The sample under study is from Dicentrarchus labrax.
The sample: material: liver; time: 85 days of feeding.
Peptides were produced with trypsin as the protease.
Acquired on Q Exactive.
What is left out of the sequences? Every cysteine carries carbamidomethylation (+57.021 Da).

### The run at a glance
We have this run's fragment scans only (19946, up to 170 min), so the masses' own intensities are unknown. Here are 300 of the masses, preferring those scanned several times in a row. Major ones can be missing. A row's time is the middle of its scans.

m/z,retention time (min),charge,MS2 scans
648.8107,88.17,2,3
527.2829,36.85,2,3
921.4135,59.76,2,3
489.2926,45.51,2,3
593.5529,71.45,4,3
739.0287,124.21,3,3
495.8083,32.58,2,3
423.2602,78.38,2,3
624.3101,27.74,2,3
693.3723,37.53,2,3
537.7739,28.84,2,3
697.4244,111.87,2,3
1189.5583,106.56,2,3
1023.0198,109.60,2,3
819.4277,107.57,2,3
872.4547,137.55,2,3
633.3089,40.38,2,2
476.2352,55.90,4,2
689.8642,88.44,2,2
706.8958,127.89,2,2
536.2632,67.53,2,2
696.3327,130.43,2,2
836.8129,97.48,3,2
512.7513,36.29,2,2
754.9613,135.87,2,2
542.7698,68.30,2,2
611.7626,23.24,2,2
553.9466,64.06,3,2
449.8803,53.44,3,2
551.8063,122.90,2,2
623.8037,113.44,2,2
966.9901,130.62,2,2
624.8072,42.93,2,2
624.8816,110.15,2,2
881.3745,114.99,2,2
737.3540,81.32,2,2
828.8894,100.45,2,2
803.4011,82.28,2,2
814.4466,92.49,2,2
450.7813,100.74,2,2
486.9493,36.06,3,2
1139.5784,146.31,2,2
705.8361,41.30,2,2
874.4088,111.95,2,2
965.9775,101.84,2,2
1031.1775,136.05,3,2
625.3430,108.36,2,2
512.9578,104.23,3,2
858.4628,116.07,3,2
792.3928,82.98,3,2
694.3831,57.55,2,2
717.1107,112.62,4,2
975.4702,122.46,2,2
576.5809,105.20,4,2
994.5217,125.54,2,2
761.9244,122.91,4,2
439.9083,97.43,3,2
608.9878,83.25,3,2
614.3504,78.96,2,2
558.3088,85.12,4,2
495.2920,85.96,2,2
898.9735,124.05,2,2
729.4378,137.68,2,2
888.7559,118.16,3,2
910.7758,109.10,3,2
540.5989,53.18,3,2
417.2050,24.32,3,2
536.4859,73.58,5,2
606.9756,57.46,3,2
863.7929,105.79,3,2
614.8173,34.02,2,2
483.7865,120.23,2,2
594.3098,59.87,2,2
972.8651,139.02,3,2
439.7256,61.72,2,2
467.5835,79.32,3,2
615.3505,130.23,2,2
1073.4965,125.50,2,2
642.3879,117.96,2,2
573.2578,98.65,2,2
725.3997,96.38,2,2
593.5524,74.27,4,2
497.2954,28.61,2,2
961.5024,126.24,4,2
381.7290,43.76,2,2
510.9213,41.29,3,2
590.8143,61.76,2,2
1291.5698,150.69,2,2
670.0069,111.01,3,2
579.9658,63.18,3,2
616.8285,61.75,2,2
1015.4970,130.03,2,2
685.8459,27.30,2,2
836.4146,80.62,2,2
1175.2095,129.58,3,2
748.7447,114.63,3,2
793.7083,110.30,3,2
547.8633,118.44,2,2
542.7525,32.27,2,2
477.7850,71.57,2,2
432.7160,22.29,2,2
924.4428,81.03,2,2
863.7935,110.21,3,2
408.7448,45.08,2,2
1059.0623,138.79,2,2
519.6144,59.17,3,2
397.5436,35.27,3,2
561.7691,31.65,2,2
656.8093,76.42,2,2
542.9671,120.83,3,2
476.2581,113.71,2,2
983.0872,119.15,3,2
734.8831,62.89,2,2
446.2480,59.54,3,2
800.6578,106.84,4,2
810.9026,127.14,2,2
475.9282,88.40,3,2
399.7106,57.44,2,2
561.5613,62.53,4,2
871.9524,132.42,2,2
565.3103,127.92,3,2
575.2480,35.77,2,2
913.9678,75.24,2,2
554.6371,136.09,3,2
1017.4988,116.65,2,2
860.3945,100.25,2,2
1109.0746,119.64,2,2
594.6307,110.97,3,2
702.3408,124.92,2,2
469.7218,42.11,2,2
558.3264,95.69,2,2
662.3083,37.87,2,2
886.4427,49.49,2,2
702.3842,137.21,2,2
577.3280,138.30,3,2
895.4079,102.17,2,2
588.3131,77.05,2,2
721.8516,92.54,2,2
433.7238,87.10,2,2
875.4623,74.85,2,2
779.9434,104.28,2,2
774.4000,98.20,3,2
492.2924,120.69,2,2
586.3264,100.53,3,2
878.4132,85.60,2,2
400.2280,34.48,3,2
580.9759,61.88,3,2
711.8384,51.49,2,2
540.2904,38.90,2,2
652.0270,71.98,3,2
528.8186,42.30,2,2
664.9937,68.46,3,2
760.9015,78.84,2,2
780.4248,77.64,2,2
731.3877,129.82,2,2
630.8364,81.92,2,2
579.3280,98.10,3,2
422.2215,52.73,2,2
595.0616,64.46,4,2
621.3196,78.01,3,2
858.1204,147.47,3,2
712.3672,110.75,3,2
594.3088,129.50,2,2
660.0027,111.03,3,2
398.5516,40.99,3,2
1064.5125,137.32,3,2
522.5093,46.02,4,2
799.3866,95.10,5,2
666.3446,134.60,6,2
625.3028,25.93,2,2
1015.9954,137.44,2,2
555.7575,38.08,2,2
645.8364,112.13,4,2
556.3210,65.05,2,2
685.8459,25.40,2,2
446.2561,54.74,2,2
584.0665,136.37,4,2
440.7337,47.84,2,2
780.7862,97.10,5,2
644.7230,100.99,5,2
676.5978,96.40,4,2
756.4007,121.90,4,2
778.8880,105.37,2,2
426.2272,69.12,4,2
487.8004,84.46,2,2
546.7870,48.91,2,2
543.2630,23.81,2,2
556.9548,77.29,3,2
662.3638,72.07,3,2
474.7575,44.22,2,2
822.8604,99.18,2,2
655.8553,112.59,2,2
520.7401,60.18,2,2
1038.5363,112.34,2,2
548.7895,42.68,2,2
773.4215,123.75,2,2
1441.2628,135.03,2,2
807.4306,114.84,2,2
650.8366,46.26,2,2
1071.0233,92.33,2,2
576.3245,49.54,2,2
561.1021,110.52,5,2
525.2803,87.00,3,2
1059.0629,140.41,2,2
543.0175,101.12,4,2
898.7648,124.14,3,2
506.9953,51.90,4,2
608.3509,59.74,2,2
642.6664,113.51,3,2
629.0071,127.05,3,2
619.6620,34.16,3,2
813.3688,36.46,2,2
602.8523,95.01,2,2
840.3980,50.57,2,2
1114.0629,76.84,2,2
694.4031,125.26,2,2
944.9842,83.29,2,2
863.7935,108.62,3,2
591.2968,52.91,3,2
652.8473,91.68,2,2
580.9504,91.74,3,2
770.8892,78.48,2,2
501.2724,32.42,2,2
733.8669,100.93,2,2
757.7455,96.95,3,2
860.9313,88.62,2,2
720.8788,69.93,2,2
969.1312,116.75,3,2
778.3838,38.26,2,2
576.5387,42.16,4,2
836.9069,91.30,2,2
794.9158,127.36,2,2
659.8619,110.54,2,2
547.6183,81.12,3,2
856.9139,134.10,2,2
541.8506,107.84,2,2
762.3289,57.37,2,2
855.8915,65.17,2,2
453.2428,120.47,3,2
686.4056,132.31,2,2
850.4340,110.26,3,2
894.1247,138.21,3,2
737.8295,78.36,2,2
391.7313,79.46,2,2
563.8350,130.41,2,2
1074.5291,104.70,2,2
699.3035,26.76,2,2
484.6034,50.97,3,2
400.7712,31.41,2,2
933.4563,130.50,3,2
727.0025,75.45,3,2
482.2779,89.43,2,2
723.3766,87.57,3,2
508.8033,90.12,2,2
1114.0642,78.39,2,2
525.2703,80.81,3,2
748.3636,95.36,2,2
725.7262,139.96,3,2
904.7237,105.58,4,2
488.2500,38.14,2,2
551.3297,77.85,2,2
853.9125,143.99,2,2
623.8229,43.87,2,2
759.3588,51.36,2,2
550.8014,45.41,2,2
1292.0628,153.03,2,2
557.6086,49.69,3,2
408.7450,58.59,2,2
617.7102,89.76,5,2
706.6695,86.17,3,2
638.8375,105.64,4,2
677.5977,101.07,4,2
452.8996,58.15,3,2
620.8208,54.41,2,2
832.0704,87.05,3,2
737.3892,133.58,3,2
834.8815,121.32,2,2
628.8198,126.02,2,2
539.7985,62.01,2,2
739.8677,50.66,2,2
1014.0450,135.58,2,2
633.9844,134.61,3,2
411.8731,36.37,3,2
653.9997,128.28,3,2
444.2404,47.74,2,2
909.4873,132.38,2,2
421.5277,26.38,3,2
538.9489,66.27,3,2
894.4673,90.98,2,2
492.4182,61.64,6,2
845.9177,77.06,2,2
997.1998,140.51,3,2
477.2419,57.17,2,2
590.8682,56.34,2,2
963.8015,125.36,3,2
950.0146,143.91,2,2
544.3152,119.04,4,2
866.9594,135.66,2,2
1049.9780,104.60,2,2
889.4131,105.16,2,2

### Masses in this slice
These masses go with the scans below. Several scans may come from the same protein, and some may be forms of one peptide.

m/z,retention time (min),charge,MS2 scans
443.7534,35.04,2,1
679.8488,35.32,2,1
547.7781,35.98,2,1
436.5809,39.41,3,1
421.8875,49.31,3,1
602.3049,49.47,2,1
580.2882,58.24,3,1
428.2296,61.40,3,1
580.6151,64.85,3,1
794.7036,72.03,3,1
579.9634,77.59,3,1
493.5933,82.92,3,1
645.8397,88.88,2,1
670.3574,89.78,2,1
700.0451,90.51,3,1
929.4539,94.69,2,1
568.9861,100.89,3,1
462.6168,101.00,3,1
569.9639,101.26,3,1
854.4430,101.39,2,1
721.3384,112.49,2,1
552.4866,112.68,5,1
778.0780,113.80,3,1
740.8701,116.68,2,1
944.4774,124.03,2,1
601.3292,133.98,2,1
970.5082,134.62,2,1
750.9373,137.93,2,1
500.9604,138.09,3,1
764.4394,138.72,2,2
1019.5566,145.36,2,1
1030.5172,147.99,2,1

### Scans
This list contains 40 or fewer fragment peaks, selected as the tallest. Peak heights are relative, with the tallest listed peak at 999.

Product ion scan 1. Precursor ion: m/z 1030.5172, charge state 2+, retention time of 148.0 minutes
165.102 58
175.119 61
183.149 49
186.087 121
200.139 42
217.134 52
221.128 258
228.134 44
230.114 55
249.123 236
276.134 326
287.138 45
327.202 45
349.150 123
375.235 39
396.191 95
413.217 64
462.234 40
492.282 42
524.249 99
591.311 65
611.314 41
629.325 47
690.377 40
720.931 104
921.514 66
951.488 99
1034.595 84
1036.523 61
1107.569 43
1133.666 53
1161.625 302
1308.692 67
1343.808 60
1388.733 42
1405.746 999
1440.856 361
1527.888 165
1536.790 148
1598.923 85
Plausible peptides:
* TFFQMPFPINFVSESIR [0.99]
Protein: Presequence protease, mitochondrial (pitrm1, A0A8C4ICH9)
Identified fragments:
175.119,y1
200.139,IN-28 internal
221.128,a2
228.134,IN internal
249.123,b2
276.134,FQ internal
375.235,y3
396.191,b3
524.249,b4
591.311,y5
690.377,y6
951.488,y8
1161.625,y10
1308.692,y11
1405.746,y12
1536.790,y13
Probably mixed in: ANYLASPPLVIAYAIAGTVR, charge 2, m/z 1030.58; its peaks: b2 186.087, b3 349.150, b4 462.234, y9 921.514, y10 1034.595, y11 1133.666, y13 1343.808, y14 1440.856, y15 1527.888, y16 1598.923

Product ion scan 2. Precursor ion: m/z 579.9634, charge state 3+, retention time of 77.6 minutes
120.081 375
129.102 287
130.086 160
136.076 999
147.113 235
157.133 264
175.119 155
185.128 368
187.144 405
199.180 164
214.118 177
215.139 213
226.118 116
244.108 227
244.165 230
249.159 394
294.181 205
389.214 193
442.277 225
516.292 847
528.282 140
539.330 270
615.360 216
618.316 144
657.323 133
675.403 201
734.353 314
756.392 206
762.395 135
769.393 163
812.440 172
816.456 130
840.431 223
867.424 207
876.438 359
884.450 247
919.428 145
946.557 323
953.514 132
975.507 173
Plausible peptides:
* VNELEAELAEQSHLR [0.90]
Protein: Huntingtin-interacting protein 1-related protein (hip1, A0A8C4DZM6)
Identified fragments:
175.119,y1
214.118,b2
769.393,y6
840.431,y7
953.514,y8

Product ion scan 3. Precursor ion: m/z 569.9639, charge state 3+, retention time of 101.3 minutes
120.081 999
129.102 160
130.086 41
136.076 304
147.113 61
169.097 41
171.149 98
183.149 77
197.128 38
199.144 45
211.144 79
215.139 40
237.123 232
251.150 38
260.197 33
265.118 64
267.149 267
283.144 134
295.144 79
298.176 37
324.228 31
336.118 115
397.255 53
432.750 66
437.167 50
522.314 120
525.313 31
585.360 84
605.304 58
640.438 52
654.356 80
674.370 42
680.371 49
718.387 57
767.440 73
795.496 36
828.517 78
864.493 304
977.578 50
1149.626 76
Plausible peptides:
* FFTYGDLPLEQHLK [0.99]
Protein: Presequence protease, mitochondrial (pitrm1, A0A8C4ICH9)
Identified fragments:
120.081,imm F
129.102,y1-18
130.086,y1-17
136.076,imm Y
147.113,y1
183.149,LP-28 internal
211.144,LP internal
237.123,TY-28 internal
251.150,HL internal
260.197,y2
265.118,TY internal
267.149,a2
295.144,b2
324.228,LPL internal
336.118,YGD internal
397.255,y3
432.750,y7^2
437.167,TYGD internal
525.313,y4
605.304,PLEQH internal
654.356,y5
718.387,PLEQHL internal
767.440,y6
864.493,y7
977.578,y8
1149.626,y10

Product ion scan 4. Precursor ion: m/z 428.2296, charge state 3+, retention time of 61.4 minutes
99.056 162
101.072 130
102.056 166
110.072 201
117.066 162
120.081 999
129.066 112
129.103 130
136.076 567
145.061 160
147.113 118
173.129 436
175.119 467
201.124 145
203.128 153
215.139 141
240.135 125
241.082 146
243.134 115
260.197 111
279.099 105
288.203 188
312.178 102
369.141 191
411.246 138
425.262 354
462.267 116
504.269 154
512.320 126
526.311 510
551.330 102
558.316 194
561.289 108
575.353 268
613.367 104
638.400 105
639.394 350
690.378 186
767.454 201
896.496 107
Plausible peptides:
* GSLEEQLTHIR [0.99]
Protein: Epidermal growth factor receptor pathway substrate 15 (A0A8C4IVS3)
Identified fragments:
101.072,imm Q
102.056,imm E
110.072,imm H
117.066,a2
145.061,b2
175.119,y1
240.135,b3-18
288.203,y2
425.262,y3
504.269,y8-18^2
526.311,y4
639.394,y5
767.454,y6
896.496,y7

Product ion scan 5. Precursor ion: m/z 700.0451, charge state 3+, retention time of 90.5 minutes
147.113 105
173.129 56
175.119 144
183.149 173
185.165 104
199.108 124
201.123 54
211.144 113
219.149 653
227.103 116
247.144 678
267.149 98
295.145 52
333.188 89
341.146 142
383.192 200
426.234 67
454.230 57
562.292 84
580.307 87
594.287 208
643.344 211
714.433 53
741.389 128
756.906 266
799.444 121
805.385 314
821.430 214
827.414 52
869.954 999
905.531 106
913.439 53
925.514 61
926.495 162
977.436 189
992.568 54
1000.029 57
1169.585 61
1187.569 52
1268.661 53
Plausible peptides:
* VFLPENIVCARPQSLAQR [0.90]
Protein: LRRCT domain-containing protein (LOC127367924, A0A8C4H426)
Identified fragments:
173.129,SL-28 internal
175.119,y1
183.149,LP-28 internal
199.108,PE-28 internal
201.123,SL internal
211.144,LP internal
219.149,a2
227.103,PE internal
247.144,b2
341.146,PEN internal
426.234,PQSL internal
454.230,LPEN internal
580.307,y15^3
643.344,y11^2
756.906,y13^2
799.444,y7
821.430,y14^2
869.954,y15^2
926.495,y16^2
1000.029,y17^2
1169.585,y10-17
1268.661,y11-17

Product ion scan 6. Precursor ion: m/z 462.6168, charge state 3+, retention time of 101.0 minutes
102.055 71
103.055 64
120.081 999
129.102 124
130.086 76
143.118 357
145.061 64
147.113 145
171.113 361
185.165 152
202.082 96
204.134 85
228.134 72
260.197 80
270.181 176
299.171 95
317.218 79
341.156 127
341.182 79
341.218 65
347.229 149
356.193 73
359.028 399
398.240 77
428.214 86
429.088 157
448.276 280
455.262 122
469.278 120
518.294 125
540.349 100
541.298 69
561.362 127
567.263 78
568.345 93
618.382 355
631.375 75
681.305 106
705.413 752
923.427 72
Plausible peptides:
* VAVIGAGISGLTSIK [0.99]
Protein: Flavin-containing monooxygenase (LOC127350579, A0A8C4DPE2)
Identified fragments:
129.102,y1-18
130.086,y1-17
143.118,a2
145.061,SG internal
147.113,y1
171.113,b2
260.197,y2
270.181,b3
299.171,IGAG internal
341.218,AVIG internal
347.229,y3
448.276,y4
540.349,a7
561.362,y5
568.345,b7
618.382,y6
705.413,y7

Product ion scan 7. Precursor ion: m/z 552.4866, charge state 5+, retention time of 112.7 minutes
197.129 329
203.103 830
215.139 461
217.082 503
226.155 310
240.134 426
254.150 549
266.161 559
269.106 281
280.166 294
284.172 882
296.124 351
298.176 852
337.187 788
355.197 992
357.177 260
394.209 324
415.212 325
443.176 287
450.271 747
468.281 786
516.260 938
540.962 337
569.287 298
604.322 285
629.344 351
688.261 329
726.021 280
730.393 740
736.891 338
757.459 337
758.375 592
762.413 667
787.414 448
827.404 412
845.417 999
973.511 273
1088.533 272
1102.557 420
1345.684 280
Plausible peptides:
* GLTTLPSEENMIKEIEKDTITMHK [0.90]
Protein: Flavin-containing monooxygenase (LOC127350579, A0A8C4DPE2)
Identified fragments:
197.129,LT-18 internal
203.103,TT internal
215.139,LT internal
217.082,SE internal
254.150,b3-18
266.161,y2-18
269.106,MH internal
280.166,LPS-18 internal
284.172,y2
298.176,LPS internal
355.197,b4-18
415.212,y3
443.176,PSEE internal
468.281,b5-18
516.260,y4
629.344,y5
688.261,PSEENM internal
726.021,y18^3
730.393,y6
736.891,y12^2
758.375,y19^3
827.404,y7-18
845.417,y7
973.511,y8
1088.533,y18^2
1102.557,y9

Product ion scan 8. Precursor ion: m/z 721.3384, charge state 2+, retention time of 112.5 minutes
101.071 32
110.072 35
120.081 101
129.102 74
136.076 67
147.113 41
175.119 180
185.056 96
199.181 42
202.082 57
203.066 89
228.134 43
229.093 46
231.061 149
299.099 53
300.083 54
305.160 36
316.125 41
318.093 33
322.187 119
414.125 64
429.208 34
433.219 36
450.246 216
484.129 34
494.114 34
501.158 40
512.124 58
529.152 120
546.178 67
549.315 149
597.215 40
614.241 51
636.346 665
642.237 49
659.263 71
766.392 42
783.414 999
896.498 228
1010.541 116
Plausible peptides:
* DDSNNLFSVQFR [0.99]
Protein: Presequence protease, mitochondrial (pitrm1, A0A8C4ICH9)
Identified fragments:
101.071,imm Q
120.081,imm F
175.119,y1
202.082,SN internal
203.066,a2
228.134,NL internal
229.093,NN internal
231.061,b2
300.083,b3-18
305.160,y2-17
316.125,SNN internal
318.093,b3
322.187,y2
414.125,b4-18
429.208,SNNL internal
433.219,y3-17
450.246,y3
529.152,b5-17
546.178,b5
549.315,y4
636.346,y5
642.237,b6-17
659.263,b6
766.392,y6-17
783.414,y6
896.498,y7
1010.541,y8

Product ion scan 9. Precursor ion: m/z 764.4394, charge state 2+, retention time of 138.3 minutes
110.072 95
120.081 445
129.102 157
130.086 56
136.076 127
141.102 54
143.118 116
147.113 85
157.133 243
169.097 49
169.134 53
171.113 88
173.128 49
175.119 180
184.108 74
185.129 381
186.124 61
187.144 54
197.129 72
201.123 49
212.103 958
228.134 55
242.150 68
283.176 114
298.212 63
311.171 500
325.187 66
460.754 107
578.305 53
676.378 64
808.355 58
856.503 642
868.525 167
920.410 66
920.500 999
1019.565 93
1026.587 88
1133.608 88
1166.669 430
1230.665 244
Plausible peptides:
* ALIPNVPFQM(ox)LLR [0.99]
Protein: Pyruvate carboxylase (LOC127379184, A0A8C4HME9)
Identified fragments:
120.081,imm F
157.133,a2
175.119,y1
185.129,b2
298.212,b3
311.171,PNV internal
325.187,IPN internal
460.754,y7^2
676.378,y5
856.503,y7-64
920.500,y7
1019.565,y8
1133.608,y9
1166.669,y10-64
1230.665,y10

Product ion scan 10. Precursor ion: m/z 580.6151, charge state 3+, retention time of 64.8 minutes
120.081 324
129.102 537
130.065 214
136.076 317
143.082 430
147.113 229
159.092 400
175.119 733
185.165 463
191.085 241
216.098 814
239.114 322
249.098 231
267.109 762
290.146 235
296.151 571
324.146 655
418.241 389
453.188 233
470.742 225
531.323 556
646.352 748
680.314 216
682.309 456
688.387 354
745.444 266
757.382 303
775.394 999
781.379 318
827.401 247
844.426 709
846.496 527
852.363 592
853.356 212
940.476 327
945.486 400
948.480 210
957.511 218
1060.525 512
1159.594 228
Plausible peptides:
* HEWQVN(deam)GLEDLKDR [0.99]
Protein: Cofilin 1 (cfl1, A0A8C4HUB3)
Identified fragments:
159.092,imm W
175.119,y1
239.114,a2
249.098,b2-18
267.109,b2
290.146,y2
418.241,y3
453.188,b3
531.323,y4
646.352,y5
680.314,b5
757.382,y6-18
775.394,y6
852.363,b7
1060.525,y9
1159.594,y10

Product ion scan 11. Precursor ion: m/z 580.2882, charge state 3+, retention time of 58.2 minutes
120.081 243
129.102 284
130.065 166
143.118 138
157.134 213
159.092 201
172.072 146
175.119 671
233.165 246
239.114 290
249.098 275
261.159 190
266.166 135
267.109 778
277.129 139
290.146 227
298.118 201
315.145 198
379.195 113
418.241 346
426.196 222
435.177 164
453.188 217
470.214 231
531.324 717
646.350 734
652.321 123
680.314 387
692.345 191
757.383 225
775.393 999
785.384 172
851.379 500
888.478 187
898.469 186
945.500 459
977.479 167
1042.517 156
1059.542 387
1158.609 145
Relative to scan 10, this peptide measures about 0.98 Da lighter. Shared peaks include scan 10's b3, b5, y1, y2, y3, y4, y5 and y6. Moved by the same mass: scan 10's b7 to 851.379, y9 to 1059.542, y10 to 1158.609.
Plausible peptides:
* HEWQVNGLEDLKDR [0.99]
Protein: Cofilin 1 (cfl1, A0A8C4HUB3)
Identified fragments:
159.092,imm W
172.072,NG internal
175.119,y1
239.114,a2
249.098,b2-18
266.166,y4^2
267.109,b2
290.146,y2
315.145,WQ internal
379.195,y6-18^2
418.241,y3
426.196,b7^2
435.177,b3-18
453.188,b3
531.324,y4
646.350,y5
652.321,a5
680.314,b5
757.383,y6-18
775.393,y6
851.379,b7
888.478,y7
945.500,y8
1042.517,y9-17
1059.542,y9
1158.609,y10

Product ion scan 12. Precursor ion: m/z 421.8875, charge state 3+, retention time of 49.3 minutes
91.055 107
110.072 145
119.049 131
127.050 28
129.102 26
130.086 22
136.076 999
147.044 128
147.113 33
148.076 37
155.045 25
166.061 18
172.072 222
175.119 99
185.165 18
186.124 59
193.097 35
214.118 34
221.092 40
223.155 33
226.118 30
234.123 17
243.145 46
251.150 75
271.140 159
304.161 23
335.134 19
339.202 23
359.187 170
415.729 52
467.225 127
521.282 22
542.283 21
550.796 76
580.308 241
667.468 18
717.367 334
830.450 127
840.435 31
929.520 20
Plausible peptides:
* YGNVIHLYER [0.99]
Protein: Pyruvate carboxylase (LOC127379184, A0A8C4HME9)
Identified fragments:
110.072,imm H
136.076,imm Y
172.072,GN internal
175.119,y1
186.124,NV-28 internal
193.097,a2
214.118,NV internal
221.092,b2
223.155,IH-28 internal
251.150,IH internal
271.140,GNV internal
304.161,y2
335.134,b3
359.187,y5^2
415.729,y6^2
467.225,y3
542.283,y9-17^2
550.796,y9^2
580.308,y4
717.367,y5
830.450,y6
929.520,y7

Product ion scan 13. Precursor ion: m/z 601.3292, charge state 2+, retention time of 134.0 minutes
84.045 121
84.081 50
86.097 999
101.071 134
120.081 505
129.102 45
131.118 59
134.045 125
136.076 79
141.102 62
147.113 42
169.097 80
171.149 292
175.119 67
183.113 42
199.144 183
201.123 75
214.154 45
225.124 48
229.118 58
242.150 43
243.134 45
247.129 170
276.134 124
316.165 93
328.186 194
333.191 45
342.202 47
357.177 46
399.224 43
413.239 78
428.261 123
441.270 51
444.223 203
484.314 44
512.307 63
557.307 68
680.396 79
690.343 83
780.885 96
Plausible peptides:
* VVEIAPAFQLD [0.99]
Protein: Pyruvate carboxylase (LOC127379184, A0A8C4HME9)
Identified fragments:
84.045,imm E-18
86.097,imm L/I
101.071,imm Q
120.081,imm F
134.045,y1
141.102,AP-28 internal
169.097,AP internal
171.149,a2
199.144,b2
214.154,QL-28 internal
225.124,EI-18 internal
229.118,y2-18
242.150,QL internal
243.134,EI internal
247.129,y2
276.134,FQ internal
316.165,PAF internal
328.186,b3
342.202,VEI internal
357.177,y3-18
413.239,VEIA internal
441.270,b4
444.223,PAFQ internal
484.314,a5
512.307,b5
557.307,PAFQL internal
680.396,b7
690.343,y6

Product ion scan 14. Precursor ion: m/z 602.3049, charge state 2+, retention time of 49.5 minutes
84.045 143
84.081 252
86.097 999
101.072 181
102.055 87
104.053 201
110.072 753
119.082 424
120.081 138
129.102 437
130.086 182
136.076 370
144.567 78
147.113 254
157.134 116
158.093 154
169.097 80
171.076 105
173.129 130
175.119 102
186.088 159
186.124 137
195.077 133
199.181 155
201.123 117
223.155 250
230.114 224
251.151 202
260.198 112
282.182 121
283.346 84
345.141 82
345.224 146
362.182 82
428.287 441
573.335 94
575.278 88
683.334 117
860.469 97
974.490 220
Plausible peptides:
* TQDASCLPALK [0.99]
Protein: Presequence protease, mitochondrial (pitrm1, A0A8C4ICH9)
Identified fragments:
84.045,imm Q-17
84.081,imm K-17
86.097,imm L/I
101.072,imm Q
129.102,y1-18
130.086,y1-17
147.113,y1
230.114,b2
260.198,y2
282.182,LPA internal
345.141,b3
428.287,y4
974.490,y9

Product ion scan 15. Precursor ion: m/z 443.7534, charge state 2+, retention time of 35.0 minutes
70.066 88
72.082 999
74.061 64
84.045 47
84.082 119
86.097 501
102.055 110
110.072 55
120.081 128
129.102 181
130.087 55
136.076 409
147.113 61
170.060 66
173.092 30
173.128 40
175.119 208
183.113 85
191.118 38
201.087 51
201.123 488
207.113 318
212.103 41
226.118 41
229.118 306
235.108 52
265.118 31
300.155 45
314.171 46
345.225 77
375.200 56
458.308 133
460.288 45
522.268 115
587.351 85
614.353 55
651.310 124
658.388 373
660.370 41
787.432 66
Plausible peptides:
* VEAELAVR [0.99]
Protein: Huntingtin-interacting protein 1-related protein (hip1, A0A8C4DZM6)
Identified fragments:
72.082,imm V
84.045,imm E-18
86.097,imm L/I
102.055,imm E
173.092,EA-28 internal
175.119,y1
201.087,EA internal
201.123,a2
229.118,b2
300.155,b3
314.171,AEL internal
345.225,y3
458.308,y4
587.351,y5
658.388,y6
787.432,y7

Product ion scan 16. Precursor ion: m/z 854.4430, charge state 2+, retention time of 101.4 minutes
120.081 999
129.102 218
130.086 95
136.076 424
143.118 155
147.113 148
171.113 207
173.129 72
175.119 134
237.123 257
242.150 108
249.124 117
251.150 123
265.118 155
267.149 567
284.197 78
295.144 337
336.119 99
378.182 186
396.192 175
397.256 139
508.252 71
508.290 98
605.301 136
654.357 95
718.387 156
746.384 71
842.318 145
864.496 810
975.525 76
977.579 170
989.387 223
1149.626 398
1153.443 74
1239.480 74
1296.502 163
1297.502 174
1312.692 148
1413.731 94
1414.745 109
Same neutral mass as scan 3, in a different charge state and at about the same time. Shared peaks include that scan's b2, y1, y3, y5, y7, y8 and y10.
Plausible peptides:
* FFTYGDLPLEQHLK [0.99]
Protein: Presequence protease, mitochondrial (pitrm1, A0A8C4ICH9)
Identified fragments:
120.081,imm F
129.102,y1-18
130.086,y1-17
136.076,imm Y
147.113,y1
237.123,TY-28 internal
249.124,FT internal
251.150,HL internal
265.118,TY internal
267.149,a2
295.144,b2
336.119,YGD internal
378.182,b3-18
396.192,b3
397.256,y3
508.252,LEQH internal
508.290,y4-17
605.301,PLEQH internal
654.357,y5
718.387,PLEQHL internal
864.496,y7
977.579,y8
1149.626,y10
1312.692,y11
1413.731,y12
1414.745,y12 13C

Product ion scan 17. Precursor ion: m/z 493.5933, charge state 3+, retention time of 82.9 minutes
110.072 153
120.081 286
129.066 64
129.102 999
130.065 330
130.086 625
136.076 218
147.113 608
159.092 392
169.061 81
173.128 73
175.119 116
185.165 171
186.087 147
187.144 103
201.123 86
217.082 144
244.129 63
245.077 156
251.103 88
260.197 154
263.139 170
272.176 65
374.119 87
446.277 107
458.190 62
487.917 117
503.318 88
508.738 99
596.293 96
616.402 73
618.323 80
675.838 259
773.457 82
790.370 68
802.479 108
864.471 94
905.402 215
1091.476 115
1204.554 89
Plausible peptides:
* KDEELFRDWLK [0.99]
Protein: Barrier-to-autointegration factor (banf1, A0A8P4KD63)
Identified fragments:
120.081,imm F
129.102,y1-18
130.086,y1-17
147.113,y1
159.092,imm W
217.082,DE-28 internal
244.129,b2
245.077,DE internal
260.197,y2
374.119,DEE internal
446.277,y3
487.917,parent-17^3
508.738,b8-17^2
618.323,y9^2
675.838,y10^2
864.471,y6

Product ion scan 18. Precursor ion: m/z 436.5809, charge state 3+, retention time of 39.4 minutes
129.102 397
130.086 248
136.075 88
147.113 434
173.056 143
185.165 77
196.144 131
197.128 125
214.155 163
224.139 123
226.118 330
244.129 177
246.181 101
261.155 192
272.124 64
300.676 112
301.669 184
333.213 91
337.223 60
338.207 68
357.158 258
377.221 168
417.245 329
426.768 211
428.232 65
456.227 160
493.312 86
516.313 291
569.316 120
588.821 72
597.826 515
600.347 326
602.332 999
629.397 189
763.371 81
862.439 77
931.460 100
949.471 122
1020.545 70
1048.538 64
Plausible peptides:
* LGSLRGEYVSVK [0.90]
Protein: Carboxylesterase 2b (ces2b, A0A8P4GEB0)
Identified fragments:
129.102,y1-18
130.086,y1-17
136.075,imm Y
147.113,y1
246.181,y2
333.213,y3
569.316,y10^2
588.821,y11-18^2
597.826,y11^2

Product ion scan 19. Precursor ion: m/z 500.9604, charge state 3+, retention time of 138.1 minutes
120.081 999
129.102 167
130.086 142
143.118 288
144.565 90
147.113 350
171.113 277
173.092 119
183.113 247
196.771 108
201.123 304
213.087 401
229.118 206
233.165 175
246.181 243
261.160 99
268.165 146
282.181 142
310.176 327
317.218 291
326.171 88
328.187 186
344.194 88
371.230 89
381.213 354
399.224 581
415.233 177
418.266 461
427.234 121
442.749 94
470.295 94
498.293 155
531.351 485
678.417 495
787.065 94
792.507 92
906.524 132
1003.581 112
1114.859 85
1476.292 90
Plausible peptides:
* EVVAVPDLFLTAVK [0.99]
Protein: Presequence protease, mitochondrial (pitrm1, A0A8C4ICH9)
Identified fragments:
120.081,imm F
129.102,y1-18
130.086,y1-17
143.118,VA-28 internal
147.113,y1
171.113,VA internal
173.092,TA internal
201.123,a2
213.087,PD internal
229.118,b2
233.165,LF-28 internal
246.181,y2
261.160,LF internal
268.165,AVP internal
310.176,b3-18
317.218,y3
326.171,PDL internal
328.187,b3
371.230,a4
381.213,b4-18
399.224,b4
418.266,y4
470.295,a5
498.293,b5
531.351,y5
678.417,y6
906.524,y8
1003.581,y9

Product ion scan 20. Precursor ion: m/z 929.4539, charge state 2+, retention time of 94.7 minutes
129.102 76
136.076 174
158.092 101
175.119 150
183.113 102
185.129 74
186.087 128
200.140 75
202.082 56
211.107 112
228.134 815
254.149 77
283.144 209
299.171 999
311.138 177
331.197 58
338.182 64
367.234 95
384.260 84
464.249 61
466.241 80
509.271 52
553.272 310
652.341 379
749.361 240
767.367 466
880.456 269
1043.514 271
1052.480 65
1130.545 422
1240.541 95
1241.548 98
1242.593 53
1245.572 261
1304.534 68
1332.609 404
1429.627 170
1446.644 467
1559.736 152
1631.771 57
Plausible peptides:
* LNALNSDSYIDVSQYR [0.99]
Protein: Nuclear cap-binding protein subunit 2 (ncbp2, A0A8P4JYQ5)
Identified fragments:
136.076,imm Y
158.092,y1-17
175.119,y1
185.129,AL internal
186.087,NA internal
200.140,a2
202.082,NS internal
211.107,b2-17
228.134,b2
299.171,b3
338.182,y2
466.241,y3
509.271,b5-17
553.272,y4
652.341,y5
749.361,y6-18
767.367,y6
880.456,y7
1043.514,y8
1130.545,y9
1245.572,y10
1332.609,y11
1429.627,y12-17
1446.644,y12
1559.736,y13

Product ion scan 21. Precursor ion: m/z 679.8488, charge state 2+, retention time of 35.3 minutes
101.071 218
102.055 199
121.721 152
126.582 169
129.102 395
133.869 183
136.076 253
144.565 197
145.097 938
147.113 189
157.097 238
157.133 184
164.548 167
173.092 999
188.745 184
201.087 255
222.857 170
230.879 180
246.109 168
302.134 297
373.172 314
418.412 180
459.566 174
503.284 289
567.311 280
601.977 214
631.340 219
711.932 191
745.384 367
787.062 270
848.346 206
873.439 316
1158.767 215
Plausible peptides:
* TAEALQNQLNEK [0.99]
Protein: Huntingtin-interacting protein 1-related protein (hip1, A0A8C4DZM6)
Identified fragments:
101.071,imm Q
102.055,imm E
129.102,y1-18
145.097,a2
147.113,y1
173.092,b2
201.087,AE internal
302.134,b3
373.172,b4
503.284,y4
631.340,y5
745.384,y6
873.439,y7

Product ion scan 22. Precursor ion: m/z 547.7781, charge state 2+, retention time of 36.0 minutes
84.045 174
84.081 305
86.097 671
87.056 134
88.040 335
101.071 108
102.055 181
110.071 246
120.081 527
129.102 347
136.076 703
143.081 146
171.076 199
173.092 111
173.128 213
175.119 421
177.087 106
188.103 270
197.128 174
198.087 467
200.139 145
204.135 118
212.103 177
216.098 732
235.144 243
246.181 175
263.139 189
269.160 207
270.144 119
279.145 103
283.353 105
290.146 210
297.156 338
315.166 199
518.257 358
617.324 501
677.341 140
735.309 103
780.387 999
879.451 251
Plausible peptides:
* NTVYVVEDR [0.99]
Protein: Cysteine-rich and transmembrane domain-containing protein 1 (zgc:165573, A0A8C4GNW4)
Identified fragments:
84.045,imm E-18
87.056,a1
88.040,imm D
102.055,imm E
136.076,imm Y
175.119,y1
188.103,a2
198.087,b2-18
216.098,b2
235.144,VY-28 internal
263.139,VY internal
290.146,y2
297.156,b3-18
315.166,b3
518.257,y4
617.324,y5
780.387,y6
879.451,y7

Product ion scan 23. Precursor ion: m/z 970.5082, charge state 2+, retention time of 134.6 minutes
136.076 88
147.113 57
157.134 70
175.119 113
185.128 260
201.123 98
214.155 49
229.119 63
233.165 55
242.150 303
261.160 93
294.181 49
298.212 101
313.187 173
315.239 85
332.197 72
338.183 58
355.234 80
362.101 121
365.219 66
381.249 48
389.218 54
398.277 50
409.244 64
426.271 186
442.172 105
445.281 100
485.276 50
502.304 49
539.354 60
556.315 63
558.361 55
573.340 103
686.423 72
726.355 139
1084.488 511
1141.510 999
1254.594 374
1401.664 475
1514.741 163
Plausible peptides:
* LALQIFLGPCTPYQYR [0.99]
Protein: Flavin-containing monooxygenase (LOC127350579, A0A8C4DPE2)
Identified fragments:
136.076,imm Y
157.134,a2
175.119,y1
185.128,b2
214.155,LQ-28 internal
233.165,IF-28 internal
242.150,LQ internal
261.160,IF internal
298.212,b3
313.187,ALQ internal
338.183,y2
355.234,LQI internal
389.218,QIF internal
398.277,a4
409.244,b4-17
426.271,b4
502.304,LQIF internal
539.354,b5
686.423,b6
726.355,y5
1084.488,y8
1141.510,y9
1254.594,y10
1401.664,y11
1514.741,y12

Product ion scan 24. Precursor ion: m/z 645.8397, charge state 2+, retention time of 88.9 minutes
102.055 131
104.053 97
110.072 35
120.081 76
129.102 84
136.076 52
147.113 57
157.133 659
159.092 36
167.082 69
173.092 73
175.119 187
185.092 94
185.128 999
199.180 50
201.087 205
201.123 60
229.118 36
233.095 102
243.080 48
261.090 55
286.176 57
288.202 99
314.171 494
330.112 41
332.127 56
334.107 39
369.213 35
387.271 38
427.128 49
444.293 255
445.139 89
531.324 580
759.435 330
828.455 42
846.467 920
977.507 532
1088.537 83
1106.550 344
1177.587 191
Plausible peptides:
* IAEMSDLSGVIR [0.99]
Protein: Presequence protease, mitochondrial (pitrm1, A0A8C4ICH9)
Identified fragments:
102.055,imm E
104.053,imm M
157.133,a2
173.092,AE-28 internal
175.119,y1
185.128,b2
201.087,AE internal
201.123,LS internal
229.118,DL internal
233.095,EM-28 internal
243.080,EM-18 internal
261.090,EM internal
286.176,a3
288.202,y2
314.171,b3
332.127,AEM internal
334.107,MSD internal
387.271,y3
444.293,y4
531.324,y5
759.435,y7
828.455,y8-18
846.467,y8
977.507,y9
1088.537,y10-18
1106.550,y10
1177.587,y11

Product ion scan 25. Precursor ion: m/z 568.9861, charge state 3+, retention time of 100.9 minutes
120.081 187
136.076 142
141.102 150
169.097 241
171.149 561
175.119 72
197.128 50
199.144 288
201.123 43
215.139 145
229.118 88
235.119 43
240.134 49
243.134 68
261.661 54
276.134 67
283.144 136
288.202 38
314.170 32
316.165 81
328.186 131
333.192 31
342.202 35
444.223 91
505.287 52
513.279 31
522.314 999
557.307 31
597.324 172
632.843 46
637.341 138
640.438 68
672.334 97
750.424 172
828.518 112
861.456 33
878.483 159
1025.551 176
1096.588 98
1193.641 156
Compared with scan 13, this peptide measures about 503.29 Da heavier. Recurring here: that scan's b2 and b3. Shifted by that mass: that scan's y1 to 637.341 (y5 here), y2 to 750.424 (y6 here), y6 to 1193.641 (y10 here).
Plausible peptides:
* VVEIAPAFQLDPHLR [0.99]
Protein: Pyruvate carboxylase (LOC127379184, A0A8C4HME9)
Identified fragments:
120.081,imm F
141.102,AP-28 internal
169.097,AP internal
171.149,a2
175.119,y1
199.144,b2
201.123,VE-28 internal
215.139,EI-28 internal
229.118,VE internal
235.119,PH internal
240.134,APA internal
243.134,EI internal
261.661,y4^2
276.134,FQ internal
288.202,y2
314.170,EIA internal
316.165,PAF internal
328.186,b3
342.202,VEI internal
444.223,PAFQ internal
505.287,y4-17
513.279,y8^2
522.314,y4
557.307,PAFQL internal
597.324,y10^2
632.843,y11^2
637.341,y5
672.334,PAFQLD internal
750.424,y6
861.456,y7-17
878.483,y7
1025.551,y8
1096.588,y9
1193.641,y10

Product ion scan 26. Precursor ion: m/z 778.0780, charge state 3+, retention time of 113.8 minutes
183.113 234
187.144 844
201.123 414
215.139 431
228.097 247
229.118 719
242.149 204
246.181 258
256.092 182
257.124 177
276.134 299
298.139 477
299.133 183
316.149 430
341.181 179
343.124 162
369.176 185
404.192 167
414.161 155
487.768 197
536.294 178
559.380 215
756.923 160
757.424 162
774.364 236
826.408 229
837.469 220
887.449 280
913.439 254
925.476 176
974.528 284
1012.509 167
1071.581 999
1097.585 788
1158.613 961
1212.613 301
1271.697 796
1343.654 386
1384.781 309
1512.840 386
Plausible peptides:
* LDSASAFQGAIISPHYDSLLVK [0.99]
Protein: Pyruvate carboxylase (LOC127379184, A0A8C4HME9)
Identified fragments:
201.123,a2
229.118,b2
242.149,GAI internal
246.181,y2
257.124,QGA internal
276.134,FQ internal
298.139,b3-18
316.149,b3
369.176,b4-18
404.192,AFQG internal
487.768,y8^2
536.294,y9^2
559.380,y5
756.923,y14^2
757.424,y14^2 13C
837.469,y7
974.528,y8
1071.581,y9
1158.613,y10
1271.697,y11
1384.781,y12
1512.840,y14

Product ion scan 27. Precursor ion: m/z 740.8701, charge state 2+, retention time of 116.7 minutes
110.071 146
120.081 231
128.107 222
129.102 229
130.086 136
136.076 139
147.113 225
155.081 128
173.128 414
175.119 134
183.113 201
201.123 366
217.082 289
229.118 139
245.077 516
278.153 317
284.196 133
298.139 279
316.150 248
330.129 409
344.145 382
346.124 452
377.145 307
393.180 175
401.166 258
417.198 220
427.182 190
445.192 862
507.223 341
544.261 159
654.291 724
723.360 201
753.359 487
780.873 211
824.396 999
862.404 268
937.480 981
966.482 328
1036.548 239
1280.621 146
Plausible peptides:
* VTDEVIAVFNDMK [0.99]
Protein: Cofilin 1 (cfl1, A0A8C4HUB3)
Identified fragments:
120.081,imm F
129.102,y1-18
130.086,y1-17
147.113,y1
173.128,a2
183.113,b2-18
201.123,b2
217.082,TD internal
229.118,EV internal
245.077,DE internal
278.153,y2
284.196,VIA internal
298.139,b3-18
316.150,b3
344.145,DEV internal
346.124,TDE internal
377.145,FND internal
393.180,y3
417.198,a4
427.182,b4-18
445.192,b4
507.223,y4
544.261,b5
654.291,y5
753.359,y6
824.396,y7
937.480,y8
1036.548,y9
1280.621,y11

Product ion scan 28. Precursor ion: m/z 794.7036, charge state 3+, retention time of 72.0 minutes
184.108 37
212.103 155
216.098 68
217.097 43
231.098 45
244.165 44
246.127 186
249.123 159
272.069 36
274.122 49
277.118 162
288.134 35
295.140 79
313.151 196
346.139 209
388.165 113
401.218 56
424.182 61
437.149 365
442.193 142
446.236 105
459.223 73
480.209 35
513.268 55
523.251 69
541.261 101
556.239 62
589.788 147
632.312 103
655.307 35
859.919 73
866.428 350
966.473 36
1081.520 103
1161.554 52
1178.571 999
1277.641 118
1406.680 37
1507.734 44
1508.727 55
Plausible peptides:
* FECINPNTEVPSQPHWSSPR [0.99]
Protein: Presequence protease, mitochondrial (pitrm1, A0A8C4ICH9)
Identified fragments:
184.108,NP-28 internal
212.103,NP internal
216.098,NT internal
231.098,TE internal
246.127,CI-28 internal
249.123,a2
274.122,CI internal
277.118,b2
295.140,PNT-18 internal
313.151,PNT internal
388.165,CIN internal
437.149,b3
442.193,PNTE internal
446.236,y4
541.261,y9^2
589.788,y10^2
632.312,y5
859.919,y15^2
866.428,y7
1081.520,y9
1161.554,y10-17
1178.571,y10
1277.641,y11
1406.680,y12
1507.734,y13
1508.727,y13 13C

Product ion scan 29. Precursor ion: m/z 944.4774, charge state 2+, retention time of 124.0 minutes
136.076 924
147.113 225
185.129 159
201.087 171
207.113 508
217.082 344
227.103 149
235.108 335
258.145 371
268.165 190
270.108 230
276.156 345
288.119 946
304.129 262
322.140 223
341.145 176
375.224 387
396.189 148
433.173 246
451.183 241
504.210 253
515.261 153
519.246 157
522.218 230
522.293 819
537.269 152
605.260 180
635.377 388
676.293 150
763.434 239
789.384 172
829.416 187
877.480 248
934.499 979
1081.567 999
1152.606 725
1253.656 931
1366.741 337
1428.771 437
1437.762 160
Plausible peptides:
* AYSEALTAFGNGALFVEK [0.99]
Protein: Pyruvate carboxylase (LOC127379184, A0A8C4HME9)
Identified fragments:
136.076,imm Y
147.113,y1
185.129,AL internal
201.087,EA internal
207.113,a2
217.082,SE internal
235.108,b2
258.145,y2-18
270.108,SEA-18 internal
276.156,y2
288.119,SEA internal
304.129,b3-18
322.140,b3
375.224,y3
433.173,b4-18
451.183,b4
504.210,b5-18
522.218,b5
522.293,y4
635.377,y5
763.434,y7
789.384,b8-18
877.480,y8
934.499,y9
1081.567,y10
1152.606,y11
1253.656,y12
1366.741,y13

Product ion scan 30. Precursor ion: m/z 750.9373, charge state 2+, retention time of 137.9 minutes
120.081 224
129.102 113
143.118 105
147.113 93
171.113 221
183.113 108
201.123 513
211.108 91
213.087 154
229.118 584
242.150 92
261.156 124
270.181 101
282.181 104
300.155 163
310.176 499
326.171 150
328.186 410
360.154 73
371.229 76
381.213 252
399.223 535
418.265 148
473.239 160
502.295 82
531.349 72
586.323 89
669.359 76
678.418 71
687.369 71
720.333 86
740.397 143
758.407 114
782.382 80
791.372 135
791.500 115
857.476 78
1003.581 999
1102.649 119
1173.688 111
The same neutral mass as scan 19, at another charge and at about the same time. The peaks in common include that scan's b2, b3, b4, y1, y4, y5, y6 and y9.
Plausible peptides:
* EVVAVPDLFLTAVK [0.99]
Protein: Presequence protease, mitochondrial (pitrm1, A0A8C4ICH9)
Identified fragments:
120.081,imm F
129.102,y1-18
143.118,VA-28 internal
147.113,y1
171.113,VA internal
201.123,a2
211.108,b2-18
213.087,PD internal
229.118,b2
270.181,VVA internal
310.176,b3-18
326.171,PDL internal
328.186,b3
371.229,a4
381.213,b4-18
399.223,b4
418.265,y4
473.239,PDLF internal
502.295,y9^2
531.349,y5
586.323,PDLFL internal
678.418,y6
687.369,PDLFLT internal
791.500,y7
1003.581,y9
1102.649,y10
1173.688,y11

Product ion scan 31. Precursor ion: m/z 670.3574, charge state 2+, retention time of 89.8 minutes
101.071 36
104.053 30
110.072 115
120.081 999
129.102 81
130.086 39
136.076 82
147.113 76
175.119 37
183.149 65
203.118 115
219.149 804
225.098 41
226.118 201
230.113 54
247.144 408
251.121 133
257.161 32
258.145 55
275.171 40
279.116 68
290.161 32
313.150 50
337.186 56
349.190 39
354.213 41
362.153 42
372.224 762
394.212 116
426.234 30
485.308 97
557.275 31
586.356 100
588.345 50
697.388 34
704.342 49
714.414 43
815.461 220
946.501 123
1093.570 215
Plausible peptides:
* FVFMTQTLPQK [0.99]
Protein: Carboxylesterase 2b (ces2b, A0A8P4GEB0)
Identified fragments:
101.071,imm Q
104.053,imm M
120.081,imm F
129.102,y1-18
130.086,y1-17
147.113,y1
219.149,a2
226.118,PQ internal
230.113,TQ internal
247.144,b2
251.121,FM-28 internal
257.161,y2-18
258.145,y2-17
275.171,y2
279.116,FM internal
354.213,y3-18
372.224,y3
394.212,b3
485.308,y4
586.356,y5
697.388,y6-17
714.414,y6
815.461,y7
946.501,y8
1093.570,y9

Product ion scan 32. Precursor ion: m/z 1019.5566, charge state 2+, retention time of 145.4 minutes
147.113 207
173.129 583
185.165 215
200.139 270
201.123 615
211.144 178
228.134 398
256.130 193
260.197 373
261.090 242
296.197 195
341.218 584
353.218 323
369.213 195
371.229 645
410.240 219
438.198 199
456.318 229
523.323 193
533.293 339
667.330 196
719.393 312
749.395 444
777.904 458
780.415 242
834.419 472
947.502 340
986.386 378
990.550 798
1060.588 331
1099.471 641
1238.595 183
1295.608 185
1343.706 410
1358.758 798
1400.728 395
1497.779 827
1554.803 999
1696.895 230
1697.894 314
Plausible peptides:
* TVLGIGPGPADLIDSVTGDLK [0.99]
Protein: Peptidyl-tRNA hydrolase 2, mitochondrial (ptrh2, A0A8P4KRM1)
Identified fragments:
147.113,y1
173.129,a2
201.123,b2
228.134,GIG internal
260.197,y2
296.197,b3-18
341.218,LGIG internal
353.218,b4-18
371.229,b4
438.198,PGPAD internal
523.323,b6-18
533.293,y5
719.393,y7
749.395,y15^2
777.904,y16^2
834.419,y8
947.502,y9
1060.588,y10
1343.706,y13
1400.728,y14
1497.779,y15
1554.803,y16

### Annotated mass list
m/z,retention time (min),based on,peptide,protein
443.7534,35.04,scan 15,VEAELAVR,hip1
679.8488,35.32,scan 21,TAEALQNQLNEK,hip1
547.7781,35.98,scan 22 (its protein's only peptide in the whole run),NTVYVVEDR,Cysteine-rich and transmembrane domain-containing protein 1 (A0A8C4GNW4) (rests on one peptide)
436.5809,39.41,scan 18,LGSLRGEYVSVK,ces2b
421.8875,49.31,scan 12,YGNVIHLYER,Pyruvate carboxylase (A0A8C4HME9)
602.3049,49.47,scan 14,TQDASCLPALK,pitrm1
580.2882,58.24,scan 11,HEWQVNGLEDLKDR,cfl1
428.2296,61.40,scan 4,GSLEEQLTHIR,Epidermal growth factor receptor pathway substrate 15 (A0A8C4IVS3)
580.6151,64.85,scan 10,HEWQVN(deam)GLEDLKDR,cfl1
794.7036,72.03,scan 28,FECINPNTEVPSQPHWSSPR,pitrm1
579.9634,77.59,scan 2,VNELEAELAEQSHLR,hip1
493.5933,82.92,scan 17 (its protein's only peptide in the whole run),KDEELFRDWLK,banf1 (rests on one peptide)
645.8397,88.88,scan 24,IAEMSDLSGVIR,pitrm1
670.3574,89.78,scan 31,FVFMTQTLPQK,ces2b
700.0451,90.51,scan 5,VFLPENIVCARPQSLAQR,LRRCT domain-containing protein (A0A8C4H426)
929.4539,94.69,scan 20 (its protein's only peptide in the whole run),LNALNSDSYIDVSQYR,ncbp2 (rests on one peptide)
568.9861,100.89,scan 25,VVEIAPAFQLDPHLR,Pyruvate carboxylase (A0A8C4HME9)
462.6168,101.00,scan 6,VAVIGAGISGLTSIK,Flavin-containing monooxygenase (A0A8C4DPE2)
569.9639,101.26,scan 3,FFTYGDLPLEQHLK,pitrm1
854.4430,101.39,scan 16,FFTYGDLPLEQHLK,pitrm1
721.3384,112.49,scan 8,DDSNNLFSVQFR,pitrm1
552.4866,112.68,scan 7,GLTTLPSEENMIKEIEKDTITMHK,Flavin-containing monooxygenase (A0A8C4DPE2)
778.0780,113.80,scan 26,LDSASAFQGAIISPHYDSLLVK,Pyruvate carboxylase (A0A8C4HME9)
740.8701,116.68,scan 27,VTDEVIAVFNDMK,cfl1
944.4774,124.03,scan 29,AYSEALTAFGNGALFVEK,Pyruvate carboxylase (A0A8C4HME9)
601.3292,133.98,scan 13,VVEIAPAFQLD,Pyruvate carboxylase (A0A8C4HME9)
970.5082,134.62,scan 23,LALQIFLGPCTPYQYR,Flavin-containing monooxygenase (A0A8C4DPE2)
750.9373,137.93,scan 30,EVVAVPDLFLTAVK,pitrm1
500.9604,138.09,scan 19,EVVAVPDLFLTAVK,pitrm1
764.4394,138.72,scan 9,ALIPNVPFQM(ox)LLR,Pyruvate carboxylase (A0A8C4HME9)
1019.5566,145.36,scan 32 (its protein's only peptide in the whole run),TVLGIGPGPADLIDSVTGDLK,ptrh2 (rests on one peptide)
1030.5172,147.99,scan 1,TFFQMPFPINFVSESIR,pitrm1

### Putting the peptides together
- Scans 1, 3, 8, 14, 16, 19, 24, 28 and 30: 7 peptides of Presequence protease, mitochondrial (pitrm1, A0A8C4ICH9). These scans cover residues 51-64, 80-91, 263-276, 286-305, 549-559, 749-760 and 844-860 of its 1025 residues.
- Scans 2, 15 and 21: 3 peptides of Huntingtin-interacting protein 1-related protein (hip1, A0A8C4DZM6). These scans cover residues 409-423, 587-594 and 615-626 of its 1124 residues.
- Scans 6, 7 and 23: 3 peptides of Flavin-containing monooxygenase (LOC127350579, A0A8C4DPE2). These scans cover residues 5-19, 395-418 and 459-474 of its 557 residues.
- Scans 9, 12, 13, 25, 26 and 29: 6 peptides of Pyruvate carboxylase (LOC127379184, A0A8C4HME9). These scans cover residues 238-255, 272-281, 292-306, 425-446 and 650-662 of its 1197 residues.
- Scans 10, 11 and 27: 2 peptides of Cofilin 1 (cfl1, A0A8C4HUB3). These scans cover residues 11-23 and 138-151 of its 171 residues.
- Scans 18 and 31: 2 peptides of Carboxylesterase 2b (ces2b, A0A8P4GEB0). These scans cover residues 33-44 and 537-547 of its 1088 residues.